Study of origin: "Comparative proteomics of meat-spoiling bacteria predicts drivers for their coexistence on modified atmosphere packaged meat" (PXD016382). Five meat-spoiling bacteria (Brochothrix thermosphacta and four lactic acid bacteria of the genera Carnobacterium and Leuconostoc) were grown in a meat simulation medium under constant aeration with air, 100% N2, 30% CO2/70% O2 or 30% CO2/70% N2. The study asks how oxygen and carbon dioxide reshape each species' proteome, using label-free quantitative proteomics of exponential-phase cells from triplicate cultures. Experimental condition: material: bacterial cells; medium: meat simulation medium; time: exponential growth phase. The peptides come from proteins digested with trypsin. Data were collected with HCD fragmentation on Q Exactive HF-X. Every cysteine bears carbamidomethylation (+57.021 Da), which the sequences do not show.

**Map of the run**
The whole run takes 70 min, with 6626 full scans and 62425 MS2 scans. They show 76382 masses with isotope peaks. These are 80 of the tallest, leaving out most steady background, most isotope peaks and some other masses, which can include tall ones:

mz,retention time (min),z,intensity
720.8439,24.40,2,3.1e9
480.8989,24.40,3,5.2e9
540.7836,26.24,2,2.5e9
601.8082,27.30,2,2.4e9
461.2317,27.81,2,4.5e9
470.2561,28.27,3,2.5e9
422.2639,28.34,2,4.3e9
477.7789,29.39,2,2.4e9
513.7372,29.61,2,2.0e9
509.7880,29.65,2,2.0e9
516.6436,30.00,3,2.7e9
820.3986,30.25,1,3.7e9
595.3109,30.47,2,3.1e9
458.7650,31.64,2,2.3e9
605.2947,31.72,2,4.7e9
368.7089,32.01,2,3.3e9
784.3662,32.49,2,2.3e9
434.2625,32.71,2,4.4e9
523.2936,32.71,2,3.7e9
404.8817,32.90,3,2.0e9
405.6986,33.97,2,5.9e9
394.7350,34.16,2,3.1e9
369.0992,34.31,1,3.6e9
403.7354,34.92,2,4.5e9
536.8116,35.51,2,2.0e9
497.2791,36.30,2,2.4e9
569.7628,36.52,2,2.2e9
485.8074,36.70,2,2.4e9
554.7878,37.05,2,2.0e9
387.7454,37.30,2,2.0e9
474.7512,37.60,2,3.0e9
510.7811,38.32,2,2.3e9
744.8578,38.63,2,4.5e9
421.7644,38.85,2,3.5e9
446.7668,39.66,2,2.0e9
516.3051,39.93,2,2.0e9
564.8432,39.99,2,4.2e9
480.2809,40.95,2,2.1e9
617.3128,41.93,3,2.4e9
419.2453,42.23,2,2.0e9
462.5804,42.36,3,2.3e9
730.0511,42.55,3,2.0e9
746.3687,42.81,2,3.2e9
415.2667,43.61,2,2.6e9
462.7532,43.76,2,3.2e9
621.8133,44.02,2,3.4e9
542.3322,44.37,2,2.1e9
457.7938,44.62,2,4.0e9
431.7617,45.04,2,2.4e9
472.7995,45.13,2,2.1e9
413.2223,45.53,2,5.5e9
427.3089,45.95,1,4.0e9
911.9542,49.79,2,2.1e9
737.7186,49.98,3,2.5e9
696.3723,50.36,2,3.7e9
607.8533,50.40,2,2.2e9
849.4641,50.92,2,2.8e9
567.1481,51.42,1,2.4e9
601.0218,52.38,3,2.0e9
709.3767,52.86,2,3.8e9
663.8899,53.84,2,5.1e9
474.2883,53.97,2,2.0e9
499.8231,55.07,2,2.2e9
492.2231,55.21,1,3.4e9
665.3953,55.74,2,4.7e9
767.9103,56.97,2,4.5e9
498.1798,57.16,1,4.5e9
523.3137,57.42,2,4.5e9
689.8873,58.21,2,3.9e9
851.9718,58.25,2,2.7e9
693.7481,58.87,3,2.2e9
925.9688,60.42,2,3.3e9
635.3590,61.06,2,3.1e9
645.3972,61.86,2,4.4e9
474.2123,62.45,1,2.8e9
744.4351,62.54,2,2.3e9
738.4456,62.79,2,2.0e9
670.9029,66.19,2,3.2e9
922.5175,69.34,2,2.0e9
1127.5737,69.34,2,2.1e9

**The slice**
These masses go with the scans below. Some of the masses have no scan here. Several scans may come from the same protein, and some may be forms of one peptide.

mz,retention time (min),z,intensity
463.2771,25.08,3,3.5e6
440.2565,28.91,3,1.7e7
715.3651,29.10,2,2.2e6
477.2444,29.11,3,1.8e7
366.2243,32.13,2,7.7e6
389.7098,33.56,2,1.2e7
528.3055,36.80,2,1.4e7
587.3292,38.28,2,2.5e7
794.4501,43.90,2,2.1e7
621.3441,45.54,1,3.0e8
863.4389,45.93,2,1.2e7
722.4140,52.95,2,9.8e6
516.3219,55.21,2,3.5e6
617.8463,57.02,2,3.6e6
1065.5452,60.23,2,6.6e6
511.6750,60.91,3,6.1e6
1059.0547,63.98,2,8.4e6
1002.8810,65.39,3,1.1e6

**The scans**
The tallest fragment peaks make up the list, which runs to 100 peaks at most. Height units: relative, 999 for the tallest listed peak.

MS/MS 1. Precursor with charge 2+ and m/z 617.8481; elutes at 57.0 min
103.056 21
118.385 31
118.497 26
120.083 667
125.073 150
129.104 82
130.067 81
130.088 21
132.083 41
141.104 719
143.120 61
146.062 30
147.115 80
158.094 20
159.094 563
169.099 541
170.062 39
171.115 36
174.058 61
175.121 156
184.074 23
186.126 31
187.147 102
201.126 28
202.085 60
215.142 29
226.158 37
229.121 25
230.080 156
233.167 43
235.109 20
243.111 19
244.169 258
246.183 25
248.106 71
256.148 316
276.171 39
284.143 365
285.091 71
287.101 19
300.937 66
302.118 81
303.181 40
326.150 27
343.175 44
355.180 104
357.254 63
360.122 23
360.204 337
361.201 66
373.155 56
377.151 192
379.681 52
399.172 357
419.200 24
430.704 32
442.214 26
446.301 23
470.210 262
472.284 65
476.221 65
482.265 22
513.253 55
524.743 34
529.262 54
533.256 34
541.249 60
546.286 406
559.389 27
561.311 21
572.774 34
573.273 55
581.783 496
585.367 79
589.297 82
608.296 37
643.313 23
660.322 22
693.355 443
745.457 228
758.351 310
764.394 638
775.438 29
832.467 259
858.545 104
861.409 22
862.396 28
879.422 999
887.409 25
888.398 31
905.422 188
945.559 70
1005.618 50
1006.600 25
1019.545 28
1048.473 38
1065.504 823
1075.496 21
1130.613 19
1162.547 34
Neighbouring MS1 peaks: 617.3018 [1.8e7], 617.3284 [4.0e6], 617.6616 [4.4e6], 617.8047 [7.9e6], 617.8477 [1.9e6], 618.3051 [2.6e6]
Sequences that fit:
1) NDFIGELSLVK (0.90)
Protein: Transcriptional regulator YeiL (yeiL, A0AAW9JWK4)
Identified fragments: {"y1": 147.115, "y2": 246.183, "y4": 446.301, "y5": 559.389, "y7": 745.457, "y8": 858.545, "y9": 1005.618, "b2": 230.080, "b3": 377.151, "y1-18": 129.104, "y1-17": 130.088, "b3-17": 360.122, "a2": 202.085, "F immonium": 120.083}

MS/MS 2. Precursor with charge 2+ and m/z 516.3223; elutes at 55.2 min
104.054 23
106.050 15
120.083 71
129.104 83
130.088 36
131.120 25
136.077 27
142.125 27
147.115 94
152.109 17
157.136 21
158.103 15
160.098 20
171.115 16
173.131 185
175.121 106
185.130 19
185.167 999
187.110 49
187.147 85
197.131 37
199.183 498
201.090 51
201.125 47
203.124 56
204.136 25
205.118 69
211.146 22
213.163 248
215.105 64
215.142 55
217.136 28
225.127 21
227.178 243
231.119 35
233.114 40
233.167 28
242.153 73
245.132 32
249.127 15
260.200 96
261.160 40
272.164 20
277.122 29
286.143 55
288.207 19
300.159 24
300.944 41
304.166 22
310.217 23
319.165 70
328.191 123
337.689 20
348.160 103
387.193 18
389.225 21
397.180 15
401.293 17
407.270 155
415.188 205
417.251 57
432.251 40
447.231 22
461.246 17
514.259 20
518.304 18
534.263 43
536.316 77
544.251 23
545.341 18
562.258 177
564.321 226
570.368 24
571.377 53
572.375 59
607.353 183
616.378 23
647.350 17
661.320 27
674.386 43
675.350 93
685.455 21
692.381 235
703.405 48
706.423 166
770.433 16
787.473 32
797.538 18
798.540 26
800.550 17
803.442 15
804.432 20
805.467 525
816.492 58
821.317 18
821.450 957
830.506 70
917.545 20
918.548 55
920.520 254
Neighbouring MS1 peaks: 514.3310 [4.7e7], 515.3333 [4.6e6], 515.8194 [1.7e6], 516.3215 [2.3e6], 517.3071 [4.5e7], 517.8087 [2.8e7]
Sequences that fit:
1) LIIQFIER (0.99)
Protein: Transcriptional regulator YeiL (yeiL, A0AAW9JWK4)
Identified fragments: {"y1": 175.121, "y2": 304.166, "y3": 417.251, "y4": 564.321, "y5": 692.381, "y6": 805.467, "y7": 918.548, "b2": 227.178, "y5-17": 675.350, "y5-18^2+": 337.689, "a2": 199.183, "int IQF": 389.225, "F immonium": 120.083}

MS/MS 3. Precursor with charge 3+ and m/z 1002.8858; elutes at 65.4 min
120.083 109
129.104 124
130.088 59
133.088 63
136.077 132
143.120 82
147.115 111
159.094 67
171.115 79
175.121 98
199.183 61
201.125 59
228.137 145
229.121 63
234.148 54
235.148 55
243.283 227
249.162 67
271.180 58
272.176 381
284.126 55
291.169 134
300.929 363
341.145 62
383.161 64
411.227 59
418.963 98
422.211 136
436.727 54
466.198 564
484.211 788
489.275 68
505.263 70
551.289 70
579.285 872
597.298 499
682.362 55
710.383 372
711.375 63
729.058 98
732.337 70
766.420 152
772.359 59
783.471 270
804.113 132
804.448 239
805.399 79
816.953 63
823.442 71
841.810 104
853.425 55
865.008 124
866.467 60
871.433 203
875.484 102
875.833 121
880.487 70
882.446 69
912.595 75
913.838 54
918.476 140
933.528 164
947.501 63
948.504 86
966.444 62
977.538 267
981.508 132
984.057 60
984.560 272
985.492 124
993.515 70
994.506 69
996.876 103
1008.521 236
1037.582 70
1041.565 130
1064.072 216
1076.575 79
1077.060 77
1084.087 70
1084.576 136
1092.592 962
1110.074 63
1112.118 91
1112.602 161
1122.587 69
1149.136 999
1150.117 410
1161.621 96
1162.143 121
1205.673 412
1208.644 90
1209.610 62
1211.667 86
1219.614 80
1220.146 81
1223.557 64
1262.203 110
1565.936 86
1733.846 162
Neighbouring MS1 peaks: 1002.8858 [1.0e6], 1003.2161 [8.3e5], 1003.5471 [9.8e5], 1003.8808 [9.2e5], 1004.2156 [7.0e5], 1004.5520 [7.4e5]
Sequences that fit:
1) [Gln->pyro-Glu]-QGVDTLILGCTHYPLLRPIIQNVMGSK (0.99)
Protein: Glutamate racemase (racE, A0AAW9K1Q4)
Identified fragments: {"y1": 147.115, "y2": 234.148, "y3": 291.169, "y4": 422.211, "y14": 1565.936, "y14^2+": 783.471, "y15^2+": 865.008, "y16^2+": 933.528, "y17^2+": 984.057, "y18^2+": 1064.072, "y19^2+": 1092.592, "y20^2+": 1149.136, "y21^2+": 1205.673, "y22^2+": 1262.203, "y24^3+": 913.838, "b4": 383.161, "b5": 484.211, "b6": 597.298, "b7": 710.383, "b9": 880.487, "y1-18": 129.104, "y1-17": 130.088, "y19-17^2+": 1084.087, "b5-18": 466.198, "b6-18": 579.285, "parent-18^3+": 996.876, "int LG-28": 143.120, "int LG": 171.115, "Y immonium": 136.077}

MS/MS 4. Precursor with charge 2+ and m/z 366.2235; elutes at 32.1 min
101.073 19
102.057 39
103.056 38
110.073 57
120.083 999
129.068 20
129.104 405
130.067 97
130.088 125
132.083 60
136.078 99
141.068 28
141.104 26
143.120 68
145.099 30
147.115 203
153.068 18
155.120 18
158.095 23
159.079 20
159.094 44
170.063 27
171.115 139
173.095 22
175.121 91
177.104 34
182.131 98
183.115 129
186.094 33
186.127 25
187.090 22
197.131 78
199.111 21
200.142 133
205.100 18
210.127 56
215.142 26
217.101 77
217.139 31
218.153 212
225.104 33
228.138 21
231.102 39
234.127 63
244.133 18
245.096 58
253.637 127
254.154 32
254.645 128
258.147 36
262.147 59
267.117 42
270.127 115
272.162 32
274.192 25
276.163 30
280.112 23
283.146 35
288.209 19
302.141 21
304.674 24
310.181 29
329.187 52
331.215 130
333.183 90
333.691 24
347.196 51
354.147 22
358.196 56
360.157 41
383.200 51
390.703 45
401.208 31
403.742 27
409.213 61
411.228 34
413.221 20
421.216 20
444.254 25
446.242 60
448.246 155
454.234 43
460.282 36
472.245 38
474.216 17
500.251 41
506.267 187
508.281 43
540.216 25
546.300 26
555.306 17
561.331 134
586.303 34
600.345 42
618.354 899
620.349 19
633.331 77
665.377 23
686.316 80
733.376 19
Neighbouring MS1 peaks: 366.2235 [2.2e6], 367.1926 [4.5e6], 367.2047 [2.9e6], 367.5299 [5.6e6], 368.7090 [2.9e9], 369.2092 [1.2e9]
Sequences that fit:
1) IGLTEAK (0.85)
Protein: 2-hydroxyacid dehydrogenase (RAK27_14220, A0AAW9JW46)
Identified fragments: {"y1": 147.115, "y2": 218.153, "y3": 347.196, "y4": 448.246, "y5": 561.331, "y6": 618.354, "b2": 171.115, "y1-18": 129.104, "y1-17": 130.088, "y2-18": 200.142, "y3-18": 329.187, "y5-18^2+": 272.162, "y6-18": 600.345, "a2": 143.120, "int TEA": 302.141, "int GLTE": 401.208, "E immonium": 102.057}

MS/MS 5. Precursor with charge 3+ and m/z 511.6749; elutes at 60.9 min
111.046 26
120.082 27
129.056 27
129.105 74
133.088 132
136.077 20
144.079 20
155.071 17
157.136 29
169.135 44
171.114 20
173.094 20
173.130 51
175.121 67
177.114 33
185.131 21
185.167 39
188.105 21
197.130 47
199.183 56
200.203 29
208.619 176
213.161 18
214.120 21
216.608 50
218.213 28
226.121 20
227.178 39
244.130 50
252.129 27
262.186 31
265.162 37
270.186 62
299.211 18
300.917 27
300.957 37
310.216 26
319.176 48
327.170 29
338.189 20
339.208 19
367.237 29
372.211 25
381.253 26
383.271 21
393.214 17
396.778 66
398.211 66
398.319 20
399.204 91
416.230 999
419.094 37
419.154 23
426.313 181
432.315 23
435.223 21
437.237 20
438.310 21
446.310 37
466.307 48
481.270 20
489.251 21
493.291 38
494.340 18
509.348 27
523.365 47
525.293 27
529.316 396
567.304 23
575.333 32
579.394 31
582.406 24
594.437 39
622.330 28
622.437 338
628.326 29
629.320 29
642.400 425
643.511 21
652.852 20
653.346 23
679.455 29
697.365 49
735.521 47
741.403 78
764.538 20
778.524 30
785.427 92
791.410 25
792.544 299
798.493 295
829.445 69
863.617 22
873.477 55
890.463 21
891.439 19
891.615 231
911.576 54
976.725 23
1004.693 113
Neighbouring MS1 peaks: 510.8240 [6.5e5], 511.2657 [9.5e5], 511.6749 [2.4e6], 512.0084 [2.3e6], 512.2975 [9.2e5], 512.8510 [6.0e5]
Sequences that fit:
1) KLAIPVIGVILPGSR (0.99)
Protein: Glutamate racemase (racE, A0AAW9K1Q4)
Identified fragments: {"y1": 175.121, "y3": 319.176, "y4": 416.230, "y4^2+": 208.619, "y5": 529.316, "y5^2+": 265.162, "y6": 642.400, "y8": 798.493, "y9": 911.576, "b4": 426.313, "b5": 523.365, "b5^2+": 262.186, "b6": 622.437, "b7": 735.521, "b8": 792.544, "b8^2+": 396.778, "b9": 891.615, "b9^2+": 446.310, "b10": 1004.693, "y4-17": 399.204, "b10-17^2+": 494.340, "a4": 398.319, "a6": 594.437, "a9": 863.617, "int LA-28": 157.136, "int PV-28": 169.135, "int IG": 171.114, "int LA": 185.131, "int VI-28": 185.167, "int PV": 197.130, "int IL-28": 199.183, "int VI": 213.161, "int IL": 227.178, "int VIG": 270.186, "int IPV": 310.216, "int PVIG": 367.237, "int AIPV": 381.253, "int IGVI": 383.271, "int PVIGV": 466.307, "int PVIGVI": 579.394}

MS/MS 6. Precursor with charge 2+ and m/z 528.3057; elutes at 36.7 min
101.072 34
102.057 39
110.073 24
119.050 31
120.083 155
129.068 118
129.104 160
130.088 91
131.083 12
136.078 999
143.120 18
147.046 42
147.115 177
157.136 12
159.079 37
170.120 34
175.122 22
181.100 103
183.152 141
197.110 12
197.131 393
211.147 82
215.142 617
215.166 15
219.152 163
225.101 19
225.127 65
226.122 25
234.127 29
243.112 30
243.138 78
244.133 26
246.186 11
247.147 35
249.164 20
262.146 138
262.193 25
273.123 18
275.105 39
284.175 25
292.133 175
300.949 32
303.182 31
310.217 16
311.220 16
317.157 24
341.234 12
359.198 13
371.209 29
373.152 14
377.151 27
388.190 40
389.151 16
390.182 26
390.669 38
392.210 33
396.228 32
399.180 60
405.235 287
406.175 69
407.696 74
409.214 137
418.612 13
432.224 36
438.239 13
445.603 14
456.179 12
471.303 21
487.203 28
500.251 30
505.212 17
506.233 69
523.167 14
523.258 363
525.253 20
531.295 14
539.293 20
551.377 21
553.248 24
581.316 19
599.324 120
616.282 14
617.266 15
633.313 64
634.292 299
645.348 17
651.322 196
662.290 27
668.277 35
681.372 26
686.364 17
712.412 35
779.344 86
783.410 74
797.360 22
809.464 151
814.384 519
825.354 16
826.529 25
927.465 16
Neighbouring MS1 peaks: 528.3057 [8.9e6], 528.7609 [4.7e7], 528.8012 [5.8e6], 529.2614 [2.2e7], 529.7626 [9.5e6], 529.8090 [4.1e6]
Sequences that fit:
1) FVPIVESHK (0.99)
Protein: Glutamate racemase (racE, A0AAW9K1Q4)
Identified fragments: {"y1": 147.115, "y2": 284.175, "y3": 371.209, "y4": 500.251, "y5": 599.324, "y6": 712.412, "y7": 809.464, "y7^2+": 405.235, "b2": 247.147, "y1-18": 129.104, "y1-17": 130.088, "y5-18": 581.316, "y7-18^2+": 396.228, "a2": 219.152, "E immonium": 102.057, "H immonium": 110.073, "F immonium": 120.083}
Another precursor seems to contribute: ALRPLPDKYHGLTNVEQR, charge 4, m/z 527.55; its peaks: y1 175.122, y2 303.182, b3 341.234, y3 432.224, y4 531.295, b5 551.377

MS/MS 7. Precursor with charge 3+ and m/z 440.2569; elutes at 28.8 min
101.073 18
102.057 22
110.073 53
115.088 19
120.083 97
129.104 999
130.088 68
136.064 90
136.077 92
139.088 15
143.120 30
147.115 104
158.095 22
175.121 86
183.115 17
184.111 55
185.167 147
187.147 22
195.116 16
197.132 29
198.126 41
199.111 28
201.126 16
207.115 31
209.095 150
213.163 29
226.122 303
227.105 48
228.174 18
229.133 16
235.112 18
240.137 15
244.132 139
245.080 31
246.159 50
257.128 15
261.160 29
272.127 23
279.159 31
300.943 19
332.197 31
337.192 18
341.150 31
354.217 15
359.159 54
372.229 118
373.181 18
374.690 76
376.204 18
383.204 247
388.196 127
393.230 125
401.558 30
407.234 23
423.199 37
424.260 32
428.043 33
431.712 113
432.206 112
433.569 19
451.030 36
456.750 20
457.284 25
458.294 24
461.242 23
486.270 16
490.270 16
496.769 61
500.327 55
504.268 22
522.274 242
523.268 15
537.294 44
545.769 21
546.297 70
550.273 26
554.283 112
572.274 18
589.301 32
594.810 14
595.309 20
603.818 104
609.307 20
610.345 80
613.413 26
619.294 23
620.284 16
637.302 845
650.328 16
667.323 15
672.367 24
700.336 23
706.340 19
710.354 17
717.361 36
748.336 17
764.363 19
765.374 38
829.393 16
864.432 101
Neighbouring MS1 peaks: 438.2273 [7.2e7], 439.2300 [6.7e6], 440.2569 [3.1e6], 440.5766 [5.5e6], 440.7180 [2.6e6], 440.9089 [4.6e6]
Sequences that fit:
1) VKEDSFIKPQK (0.90)
Protein: SGNH/GDSL hydrolase family protein (RAK27_17810, A0AAW9K405)
Identified fragments: {"y1": 147.115, "y3": 372.229, "y4": 500.327, "y5": 613.413, "y7^2+": 424.260, "y9^2+": 546.297, "y10^2+": 610.345, "y10^3+": 407.234, "b2": 228.174, "y1-18": 129.104, "y1-17": 130.088, "y3-18": 354.217, "y9-18^2+": 537.294, "Q immonium": 101.073, "E immonium": 102.057, "F immonium": 120.083}
Another precursor seems to contribute: IVDKFQQEANK, charge 3, m/z 440.58; its peaks: b2 213.163, y2 261.160, y3 332.197, y4 461.242, y5 589.301, y6 717.361, y7 864.432

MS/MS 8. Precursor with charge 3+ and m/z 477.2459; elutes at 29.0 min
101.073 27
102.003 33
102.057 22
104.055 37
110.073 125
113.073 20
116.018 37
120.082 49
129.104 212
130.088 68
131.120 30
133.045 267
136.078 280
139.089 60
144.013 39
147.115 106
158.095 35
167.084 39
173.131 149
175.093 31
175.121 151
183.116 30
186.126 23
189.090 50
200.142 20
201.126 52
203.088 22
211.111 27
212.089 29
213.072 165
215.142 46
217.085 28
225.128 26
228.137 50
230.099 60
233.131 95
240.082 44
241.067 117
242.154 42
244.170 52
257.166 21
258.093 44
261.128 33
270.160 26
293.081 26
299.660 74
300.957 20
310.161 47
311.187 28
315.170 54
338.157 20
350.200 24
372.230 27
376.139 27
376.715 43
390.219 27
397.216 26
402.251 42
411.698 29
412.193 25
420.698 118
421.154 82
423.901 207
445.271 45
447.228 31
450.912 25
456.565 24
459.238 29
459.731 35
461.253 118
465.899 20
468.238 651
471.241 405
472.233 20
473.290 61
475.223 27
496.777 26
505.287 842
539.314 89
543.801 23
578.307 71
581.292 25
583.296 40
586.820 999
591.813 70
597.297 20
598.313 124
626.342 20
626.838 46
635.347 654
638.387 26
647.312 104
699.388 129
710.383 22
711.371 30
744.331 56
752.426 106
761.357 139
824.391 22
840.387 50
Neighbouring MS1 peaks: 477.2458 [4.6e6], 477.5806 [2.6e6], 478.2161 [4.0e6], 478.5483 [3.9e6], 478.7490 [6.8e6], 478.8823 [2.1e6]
Sequences that fit:
1) CPYGPRPEAQVR (0.99)
Protein: Glutamate racemase (racE, A0AAW9K1Q4)
Identified fragments: {"y1": 175.121, "y3": 402.251, "y4": 473.290, "y6": 699.388, "y6^2+": 350.200, "y9^2+": 505.287, "y10^2+": 586.820, "y11^2+": 635.347, "y11^3+": 423.901, "b2": 258.093, "y1-17": 158.095, "y2-17": 257.166, "y9-17^2+": 496.777, "y10-17^2+": 578.307, "y11-18^2+": 626.342, "y11-17^2+": 626.838, "b2-18": 240.082, "a1": 133.045, "a2": 230.099, "parent-18^3+": 471.241, "int QV-28": 200.142, "int QV": 228.137, "int PY-28": 233.131, "int PY": 261.128, "int GPR": 311.187, "Q immonium": 101.073, "E immonium": 102.057, "Y immonium": 136.078}

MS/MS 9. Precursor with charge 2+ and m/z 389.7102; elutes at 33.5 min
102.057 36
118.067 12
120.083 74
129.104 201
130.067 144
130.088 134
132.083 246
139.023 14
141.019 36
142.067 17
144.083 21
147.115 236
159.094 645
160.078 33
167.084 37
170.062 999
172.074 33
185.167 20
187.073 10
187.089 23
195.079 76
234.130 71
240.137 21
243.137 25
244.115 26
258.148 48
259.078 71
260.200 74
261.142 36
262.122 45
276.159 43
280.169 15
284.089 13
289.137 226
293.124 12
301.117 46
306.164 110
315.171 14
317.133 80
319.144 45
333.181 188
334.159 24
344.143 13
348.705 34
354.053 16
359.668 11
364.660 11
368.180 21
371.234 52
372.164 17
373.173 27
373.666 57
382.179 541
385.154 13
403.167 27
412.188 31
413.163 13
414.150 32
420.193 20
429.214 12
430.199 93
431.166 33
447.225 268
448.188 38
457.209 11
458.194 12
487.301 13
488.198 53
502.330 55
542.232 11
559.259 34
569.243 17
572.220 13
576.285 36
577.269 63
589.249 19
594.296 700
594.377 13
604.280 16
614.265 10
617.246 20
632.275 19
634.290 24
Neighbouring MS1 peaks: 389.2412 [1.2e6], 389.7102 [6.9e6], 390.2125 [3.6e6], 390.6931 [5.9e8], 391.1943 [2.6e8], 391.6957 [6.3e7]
Sequences that fit: no reliable match

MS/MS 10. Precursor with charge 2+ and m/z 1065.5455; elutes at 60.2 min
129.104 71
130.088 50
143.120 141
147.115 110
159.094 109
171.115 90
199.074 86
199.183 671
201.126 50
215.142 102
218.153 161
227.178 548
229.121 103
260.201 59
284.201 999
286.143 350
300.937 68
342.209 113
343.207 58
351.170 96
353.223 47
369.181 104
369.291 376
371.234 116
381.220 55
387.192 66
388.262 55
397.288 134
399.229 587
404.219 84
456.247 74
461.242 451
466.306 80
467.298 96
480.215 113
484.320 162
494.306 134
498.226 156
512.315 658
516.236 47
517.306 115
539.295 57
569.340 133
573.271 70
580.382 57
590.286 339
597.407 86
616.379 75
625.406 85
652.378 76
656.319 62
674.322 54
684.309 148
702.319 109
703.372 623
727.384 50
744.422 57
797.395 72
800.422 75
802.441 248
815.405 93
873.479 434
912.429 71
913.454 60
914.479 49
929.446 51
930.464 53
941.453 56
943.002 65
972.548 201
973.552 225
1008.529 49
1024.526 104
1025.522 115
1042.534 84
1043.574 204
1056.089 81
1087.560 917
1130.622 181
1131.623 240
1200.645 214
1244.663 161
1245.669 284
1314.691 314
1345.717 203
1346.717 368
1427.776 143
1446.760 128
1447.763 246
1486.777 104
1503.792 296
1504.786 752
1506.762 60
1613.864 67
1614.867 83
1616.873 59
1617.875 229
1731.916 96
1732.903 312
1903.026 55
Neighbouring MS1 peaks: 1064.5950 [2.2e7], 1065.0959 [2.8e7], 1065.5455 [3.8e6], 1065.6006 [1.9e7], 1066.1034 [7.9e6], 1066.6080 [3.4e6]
Sequences that fit:
1) EIGSEWLNLPDMQVEQIK as its M+1 isotope (0.99)
Protein: Glutamate racemase (racE, A0AAW9K1Q4)
Identified fragments: {"y1": 147.115, "y2": 260.201, "y3": 388.262, "y4": 517.306, "y5": 616.379, "y9": 1087.560, "y10": 1200.645, "y11": 1314.691, "y12": 1427.776, "y13": 1613.864, "b4": 387.192, "b5": 516.236, "b6": 702.319, "b7": 815.405, "b8": 929.446, "b9": 1042.534, "y1-18": 129.104, "y1-17": 130.088, "y3-17": 371.234, "b4-18": 369.181, "b5-18": 498.226, "b6-18": 684.309, "b7-18": 797.395, "b8-17": 912.429, "b9-18": 1024.526, "a2": 215.142, "a6": 674.322, "W immonium": 159.094, "b9-18 M+1": 1025.522, "y13 M+1": 1614.867}

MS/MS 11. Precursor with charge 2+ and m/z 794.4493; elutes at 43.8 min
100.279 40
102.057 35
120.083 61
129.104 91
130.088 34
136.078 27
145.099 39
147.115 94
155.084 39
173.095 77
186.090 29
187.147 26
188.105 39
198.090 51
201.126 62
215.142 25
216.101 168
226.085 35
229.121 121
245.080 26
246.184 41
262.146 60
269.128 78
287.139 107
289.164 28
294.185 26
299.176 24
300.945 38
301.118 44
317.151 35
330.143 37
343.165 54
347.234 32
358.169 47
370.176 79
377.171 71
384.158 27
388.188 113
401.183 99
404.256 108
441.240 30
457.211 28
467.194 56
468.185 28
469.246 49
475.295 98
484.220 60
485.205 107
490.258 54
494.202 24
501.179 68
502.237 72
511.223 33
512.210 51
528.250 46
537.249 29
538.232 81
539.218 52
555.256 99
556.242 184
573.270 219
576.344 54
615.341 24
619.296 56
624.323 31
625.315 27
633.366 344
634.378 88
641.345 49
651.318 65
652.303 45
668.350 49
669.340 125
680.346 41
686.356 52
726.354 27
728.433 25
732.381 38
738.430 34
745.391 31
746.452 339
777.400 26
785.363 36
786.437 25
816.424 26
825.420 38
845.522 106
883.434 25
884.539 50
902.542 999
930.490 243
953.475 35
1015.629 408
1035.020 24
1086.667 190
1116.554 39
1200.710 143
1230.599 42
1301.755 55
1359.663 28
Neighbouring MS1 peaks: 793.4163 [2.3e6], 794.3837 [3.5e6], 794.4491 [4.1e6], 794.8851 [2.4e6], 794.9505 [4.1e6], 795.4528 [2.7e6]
Sequences that fit:
1) ATNTNAIGVIGTAGTVK (0.99)
Protein: Glutamate racemase (racE, A0AAW9K1Q4)
Identified fragments: {"y1": 147.115, "y2": 246.184, "y3": 347.234, "y4": 404.256, "y5": 475.295, "y6": 576.344, "y7": 633.366, "y8": 746.452, "y9": 845.522, "y10": 902.542, "y11": 1015.629, "y12": 1086.667, "y13": 1200.710, "y14": 1301.755, "b2": 173.095, "b3": 287.139, "b4": 388.188, "b5": 502.237, "b6": 573.270, "b7": 686.356, "y1-18": 129.104, "y1-17": 130.088, "y10-18": 884.539, "b2-18": 155.084, "b3-18": 269.128, "b4-18": 370.176, "b5-18": 484.220, "b5-17": 485.205, "b6-18": 555.256, "b6-17": 556.242, "b7-18": 668.350, "b8-17": 726.354, "b9-17": 825.420, "a2": 145.099, "int NA": 186.090, "int TN-28": 188.105, "int TN-18": 198.090, "int TV": 201.126, "int TN": 216.101, "int NAI": 299.176, "int TNT": 317.151, "int NTN": 330.143, "int NTNA": 401.183}

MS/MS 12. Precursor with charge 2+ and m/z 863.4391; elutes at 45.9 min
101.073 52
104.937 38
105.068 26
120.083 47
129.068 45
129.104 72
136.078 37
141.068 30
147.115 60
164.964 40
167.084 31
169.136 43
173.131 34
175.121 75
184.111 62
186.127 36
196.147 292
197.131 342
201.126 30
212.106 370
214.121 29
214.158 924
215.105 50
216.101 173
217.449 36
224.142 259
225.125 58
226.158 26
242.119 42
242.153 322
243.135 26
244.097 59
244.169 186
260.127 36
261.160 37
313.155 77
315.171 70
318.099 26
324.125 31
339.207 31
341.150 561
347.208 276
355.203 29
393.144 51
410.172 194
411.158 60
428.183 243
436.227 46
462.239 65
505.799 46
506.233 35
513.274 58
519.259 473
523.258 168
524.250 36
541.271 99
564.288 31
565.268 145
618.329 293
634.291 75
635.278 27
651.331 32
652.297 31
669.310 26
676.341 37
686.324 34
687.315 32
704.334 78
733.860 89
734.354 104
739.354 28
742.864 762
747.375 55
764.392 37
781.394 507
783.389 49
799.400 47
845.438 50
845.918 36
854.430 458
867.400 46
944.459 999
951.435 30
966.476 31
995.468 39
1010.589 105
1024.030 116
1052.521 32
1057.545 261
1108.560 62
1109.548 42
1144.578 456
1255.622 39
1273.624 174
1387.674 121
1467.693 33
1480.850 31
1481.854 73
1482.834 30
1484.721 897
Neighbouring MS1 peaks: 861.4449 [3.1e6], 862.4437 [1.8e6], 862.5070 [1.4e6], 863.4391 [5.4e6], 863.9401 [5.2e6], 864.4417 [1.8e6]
Sequences that fit:
1) QLPNESIYYVGDTAR (0.99)
Protein: Glutamate racemase (racE, A0AAW9K1Q4)
Identified fragments: {"y1": 175.121, "y3": 347.208, "y4": 462.239, "y5": 519.259, "y6": 618.329, "y7": 781.394, "y8": 944.459, "y9": 1057.545, "y10": 1144.578, "y11": 1273.624, "y12": 1387.674, "y13": 1484.721, "y13^2+": 742.864, "y14^2+": 799.400, "b2": 242.153, "b3": 339.207, "y11-18": 1255.622, "y13-17": 1467.693, "y13-18^2+": 733.860, "y13-17^2+": 734.354, "b2-18": 224.142, "b2-17": 225.125, "b4-17": 436.227, "b5-18": 564.288, "b5-17": 565.268, "b6-17": 652.297, "a1": 101.073, "a2": 214.158, "parent-18^2+": 854.430, "int SI-28": 173.131, "int PN-28": 184.111, "int SI": 201.126, "int PN": 212.106, "int NE-28": 216.101, "int NE": 244.097, "int PNE": 341.150, "int PNES": 428.183, "int PNESI": 541.271, "int PNESIY": 704.334, "Y immonium": 136.078}

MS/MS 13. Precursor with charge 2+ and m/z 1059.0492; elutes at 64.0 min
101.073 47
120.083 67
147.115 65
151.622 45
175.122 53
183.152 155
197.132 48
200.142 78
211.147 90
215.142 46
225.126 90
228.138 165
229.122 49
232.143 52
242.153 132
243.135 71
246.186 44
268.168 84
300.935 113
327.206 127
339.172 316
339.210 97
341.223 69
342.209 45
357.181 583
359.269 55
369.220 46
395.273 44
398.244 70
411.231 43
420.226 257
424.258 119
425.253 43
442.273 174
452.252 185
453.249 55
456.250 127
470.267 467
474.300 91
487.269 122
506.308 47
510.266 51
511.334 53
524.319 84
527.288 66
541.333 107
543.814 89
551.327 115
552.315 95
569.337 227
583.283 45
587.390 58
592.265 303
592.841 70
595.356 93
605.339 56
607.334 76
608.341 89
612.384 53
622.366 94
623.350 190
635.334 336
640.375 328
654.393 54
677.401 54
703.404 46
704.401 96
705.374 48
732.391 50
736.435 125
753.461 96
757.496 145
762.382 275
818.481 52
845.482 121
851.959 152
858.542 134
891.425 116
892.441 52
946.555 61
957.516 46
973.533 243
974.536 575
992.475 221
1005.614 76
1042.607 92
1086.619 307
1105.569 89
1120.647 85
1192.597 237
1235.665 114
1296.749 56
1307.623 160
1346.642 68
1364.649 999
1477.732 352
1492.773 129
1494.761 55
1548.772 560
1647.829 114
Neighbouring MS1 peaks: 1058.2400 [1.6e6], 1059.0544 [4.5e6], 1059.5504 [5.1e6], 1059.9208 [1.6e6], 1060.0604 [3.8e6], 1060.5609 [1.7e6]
Sequences that fit:
1) ELNLVAIGDSLTEGIGDSTGR (0.90)
Protein: SGNH/GDSL hydrolase family protein (RAK27_17810, A0AAW9K405)
Identified fragments: {"y1": 175.122, "y2": 232.143, "y4": 420.226, "y8": 762.382, "y9": 891.425, "y10": 992.475, "y11": 1105.569, "y12": 1192.597, "y13": 1307.623, "y14": 1364.649, "y15": 1477.732, "y16": 1548.772, "y17": 1647.829, "b2": 243.135, "b3": 357.181, "b4": 470.267, "b5": 569.337, "b6": 640.375, "b7": 753.461, "y14-18": 1346.642, "b2-18": 225.126, "b3-18": 339.172, "b4-18": 452.252, "b5-18": 551.327, "b5-17": 552.315, "b6-18": 622.366, "b6-17": 623.350, "b7-17": 736.435, "a2": 215.142, "a4": 442.273, "int LN-28": 200.142, "int LN": 228.138, "int AIG": 242.153, "int NLV": 327.206, "int LNL": 341.223, "int NLVA": 398.244}

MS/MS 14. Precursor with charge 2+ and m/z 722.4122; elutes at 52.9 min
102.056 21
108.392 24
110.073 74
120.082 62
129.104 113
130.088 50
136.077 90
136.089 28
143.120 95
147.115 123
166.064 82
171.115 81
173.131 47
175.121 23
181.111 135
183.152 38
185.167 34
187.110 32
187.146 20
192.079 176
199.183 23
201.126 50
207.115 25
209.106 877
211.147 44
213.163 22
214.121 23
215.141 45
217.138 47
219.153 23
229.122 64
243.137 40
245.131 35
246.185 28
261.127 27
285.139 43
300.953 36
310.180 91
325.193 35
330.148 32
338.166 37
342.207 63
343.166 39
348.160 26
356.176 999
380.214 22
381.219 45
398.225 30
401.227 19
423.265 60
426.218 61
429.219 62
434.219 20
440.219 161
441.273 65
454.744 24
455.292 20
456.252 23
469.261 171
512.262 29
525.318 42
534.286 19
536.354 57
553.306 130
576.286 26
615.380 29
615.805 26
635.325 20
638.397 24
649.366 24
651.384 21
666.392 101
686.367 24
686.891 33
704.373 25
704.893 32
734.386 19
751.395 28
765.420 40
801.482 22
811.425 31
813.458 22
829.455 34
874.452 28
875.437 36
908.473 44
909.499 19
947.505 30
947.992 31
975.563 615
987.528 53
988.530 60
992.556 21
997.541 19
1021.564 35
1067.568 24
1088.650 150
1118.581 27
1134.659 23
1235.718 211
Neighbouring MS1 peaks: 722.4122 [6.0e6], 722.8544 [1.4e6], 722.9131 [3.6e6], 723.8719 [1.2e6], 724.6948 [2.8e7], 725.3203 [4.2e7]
Sequences that fit:
1) AHFIPINDILYK (0.99)
Protein: SGNH/GDSL hydrolase family protein (RAK27_17810, A0AAW9K405)
Identified fragments: {"y1": 147.115, "y2": 310.180, "y3": 423.265, "y4": 536.354, "y5": 651.384, "y6": 765.420, "y8": 975.563, "y9": 1088.650, "y10": 1235.718, "y11^2+": 686.891, "b2": 209.106, "b3": 356.176, "b4": 469.261, "b8": 908.473, "b8^2+": 454.744, "b9": 1021.564, "y1-18": 129.104, "y1-17": 130.088, "b3-18": 338.166, "a2": 181.111, "int IP-28": 183.152, "int DI-28": 201.126, "int IP": 211.147, "int DI": 229.122, "int HF": 285.139, "int PIN": 325.193, "int DIL": 342.207, "int IND": 343.166, "int HFI": 398.225, "int PIND": 440.219, "int INDI": 456.252, "int PINDI": 553.306, "int PINDIL": 666.392, "H immonium": 110.073, "F immonium": 120.082, "Y immonium": 136.077}

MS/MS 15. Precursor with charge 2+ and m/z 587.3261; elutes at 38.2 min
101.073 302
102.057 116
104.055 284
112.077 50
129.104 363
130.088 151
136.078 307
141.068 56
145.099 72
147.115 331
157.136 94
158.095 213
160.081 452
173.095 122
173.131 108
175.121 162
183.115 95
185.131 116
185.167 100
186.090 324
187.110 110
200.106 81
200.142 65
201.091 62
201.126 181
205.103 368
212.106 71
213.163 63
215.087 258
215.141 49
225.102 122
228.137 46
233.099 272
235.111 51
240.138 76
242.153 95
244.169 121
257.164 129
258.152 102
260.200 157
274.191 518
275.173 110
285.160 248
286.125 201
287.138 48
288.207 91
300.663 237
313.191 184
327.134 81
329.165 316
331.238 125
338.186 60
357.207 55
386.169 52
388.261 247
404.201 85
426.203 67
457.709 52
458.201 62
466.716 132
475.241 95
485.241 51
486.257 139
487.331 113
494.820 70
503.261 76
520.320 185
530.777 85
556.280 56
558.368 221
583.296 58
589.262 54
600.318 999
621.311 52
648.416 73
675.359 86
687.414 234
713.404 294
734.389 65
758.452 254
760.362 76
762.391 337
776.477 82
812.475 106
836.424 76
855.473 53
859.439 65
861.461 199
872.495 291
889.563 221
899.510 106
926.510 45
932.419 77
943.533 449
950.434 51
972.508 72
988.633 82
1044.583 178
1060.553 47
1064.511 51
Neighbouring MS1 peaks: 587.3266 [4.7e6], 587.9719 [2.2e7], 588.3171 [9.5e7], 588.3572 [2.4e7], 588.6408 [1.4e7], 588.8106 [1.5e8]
Sequences that fit:
1) LAQVSSLACPK (0.90)
Protein: Glutamate racemase (racE, A0AAW9K1Q4)
Identified fragments: {"y1": 147.115, "y2": 244.169, "y3": 404.201, "y4": 475.241, "y6": 675.359, "y6^2+": 338.186, "y7": 762.391, "y8": 861.461, "y10": 1060.553, "b2": 185.131, "b3": 313.191, "y1-18": 129.104, "y1-17": 130.088, "y9-18^2+": 486.257, "a2": 157.136, "Q immonium": 101.073}

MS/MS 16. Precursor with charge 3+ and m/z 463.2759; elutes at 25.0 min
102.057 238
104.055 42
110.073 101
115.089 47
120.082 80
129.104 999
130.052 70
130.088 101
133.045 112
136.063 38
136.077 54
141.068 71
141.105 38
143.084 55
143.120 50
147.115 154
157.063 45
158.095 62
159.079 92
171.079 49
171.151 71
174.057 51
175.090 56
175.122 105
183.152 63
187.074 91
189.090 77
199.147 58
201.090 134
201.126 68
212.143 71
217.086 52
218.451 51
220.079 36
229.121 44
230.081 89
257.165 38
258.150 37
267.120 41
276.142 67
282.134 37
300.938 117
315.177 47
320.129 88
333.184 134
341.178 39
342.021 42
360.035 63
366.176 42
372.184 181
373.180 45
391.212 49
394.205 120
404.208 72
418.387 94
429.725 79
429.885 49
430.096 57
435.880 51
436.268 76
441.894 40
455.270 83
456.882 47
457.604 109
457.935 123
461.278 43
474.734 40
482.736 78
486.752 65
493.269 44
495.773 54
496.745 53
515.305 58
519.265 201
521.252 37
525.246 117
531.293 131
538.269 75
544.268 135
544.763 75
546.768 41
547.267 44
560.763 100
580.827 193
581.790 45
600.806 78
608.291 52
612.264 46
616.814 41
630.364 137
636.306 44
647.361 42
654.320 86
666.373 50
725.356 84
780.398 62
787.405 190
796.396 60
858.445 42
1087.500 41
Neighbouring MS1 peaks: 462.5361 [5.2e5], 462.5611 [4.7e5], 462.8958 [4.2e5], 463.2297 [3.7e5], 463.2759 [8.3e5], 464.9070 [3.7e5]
Sequences that fit:
1) KVVAETLKPM[Oxidation]QK (0.90)
Protein: Glutamate racemase (racE, A0AAW9K1Q4)
Identified fragments: {"y1": 147.115, "y4": 519.265, "y5": 647.361, "y8^2+": 495.773, "y9^2+": 531.293, "y10^2+": 580.827, "y11^2+": 630.364, "y1-18": 129.104, "y1-17": 130.088, "y2-18": 257.165, "y2-17": 258.150, "y4-64": 455.270, "parent-17^3+": 457.604, "E immonium": 102.057, "M immonium": 104.055, "parent-17^3+ M+1": 457.935}

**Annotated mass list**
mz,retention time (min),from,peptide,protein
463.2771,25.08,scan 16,KVVAETLKPM[Oxidation]QK,racE
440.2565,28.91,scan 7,VKEDSFIKPQK,SGNH/GDSL hydrolase family protein (A0AAW9K405)
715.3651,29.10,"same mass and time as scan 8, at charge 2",CPYGPRPEAQVR,racE
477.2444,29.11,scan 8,CPYGPRPEAQVR,racE
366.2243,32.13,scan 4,IGLTEAK,2-hydroxyacid dehydrogenase (A0AAW9JW46)
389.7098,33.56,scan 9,unlabelled,-
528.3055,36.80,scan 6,FVPIVESHK,racE
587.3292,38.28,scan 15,LAQVSSLACPK,racE
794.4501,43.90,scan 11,ATNTNAIGVIGTAGTVK,racE
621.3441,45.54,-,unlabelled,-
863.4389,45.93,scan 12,QLPNESIYYVGDTAR,racE
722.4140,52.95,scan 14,AHFIPINDILYK,SGNH/GDSL hydrolase family protein (A0AAW9K405)
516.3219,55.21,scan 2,LIIQFIER,yeiL
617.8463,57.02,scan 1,NDFIGELSLVK,yeiL
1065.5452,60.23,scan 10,EIGSEWLNLPDMQVEQIK as its M+1 isotope,racE
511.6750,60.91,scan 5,KLAIPVIGVILPGSR,racE
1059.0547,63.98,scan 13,ELNLVAIGDSLTEGIGDSTGR,SGNH/GDSL hydrolase family protein (A0AAW9K405)
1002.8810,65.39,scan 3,[Gln->pyro-Glu]-QGVDTLILGCTHYPLLRPIIQNVMGSK,racE

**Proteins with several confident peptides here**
- Scans 1 and 2: 2 peptides of Transcriptional regulator YeiL (yeiL, A0AAW9JWK4). These scans cover residues 70-88 of its 220 residues.
- Scans 3, 5, 6, 8, 10, 11, 12, 15 and 16: 9 peptides of Glutamate racemase (racE, A0AAW9K1Q4). These scans cover residues 25-51, 87-101, 106-122, 136-155, 163-201 and 249-266 of its 270 residues.
- Scans 7, 13 and 14: 3 peptides of SGNH/GDSL hydrolase family protein (RAK27_17810, A0AAW9K405). These scans cover residues 54-74, 149-159 and 221-232 of its 295 residues.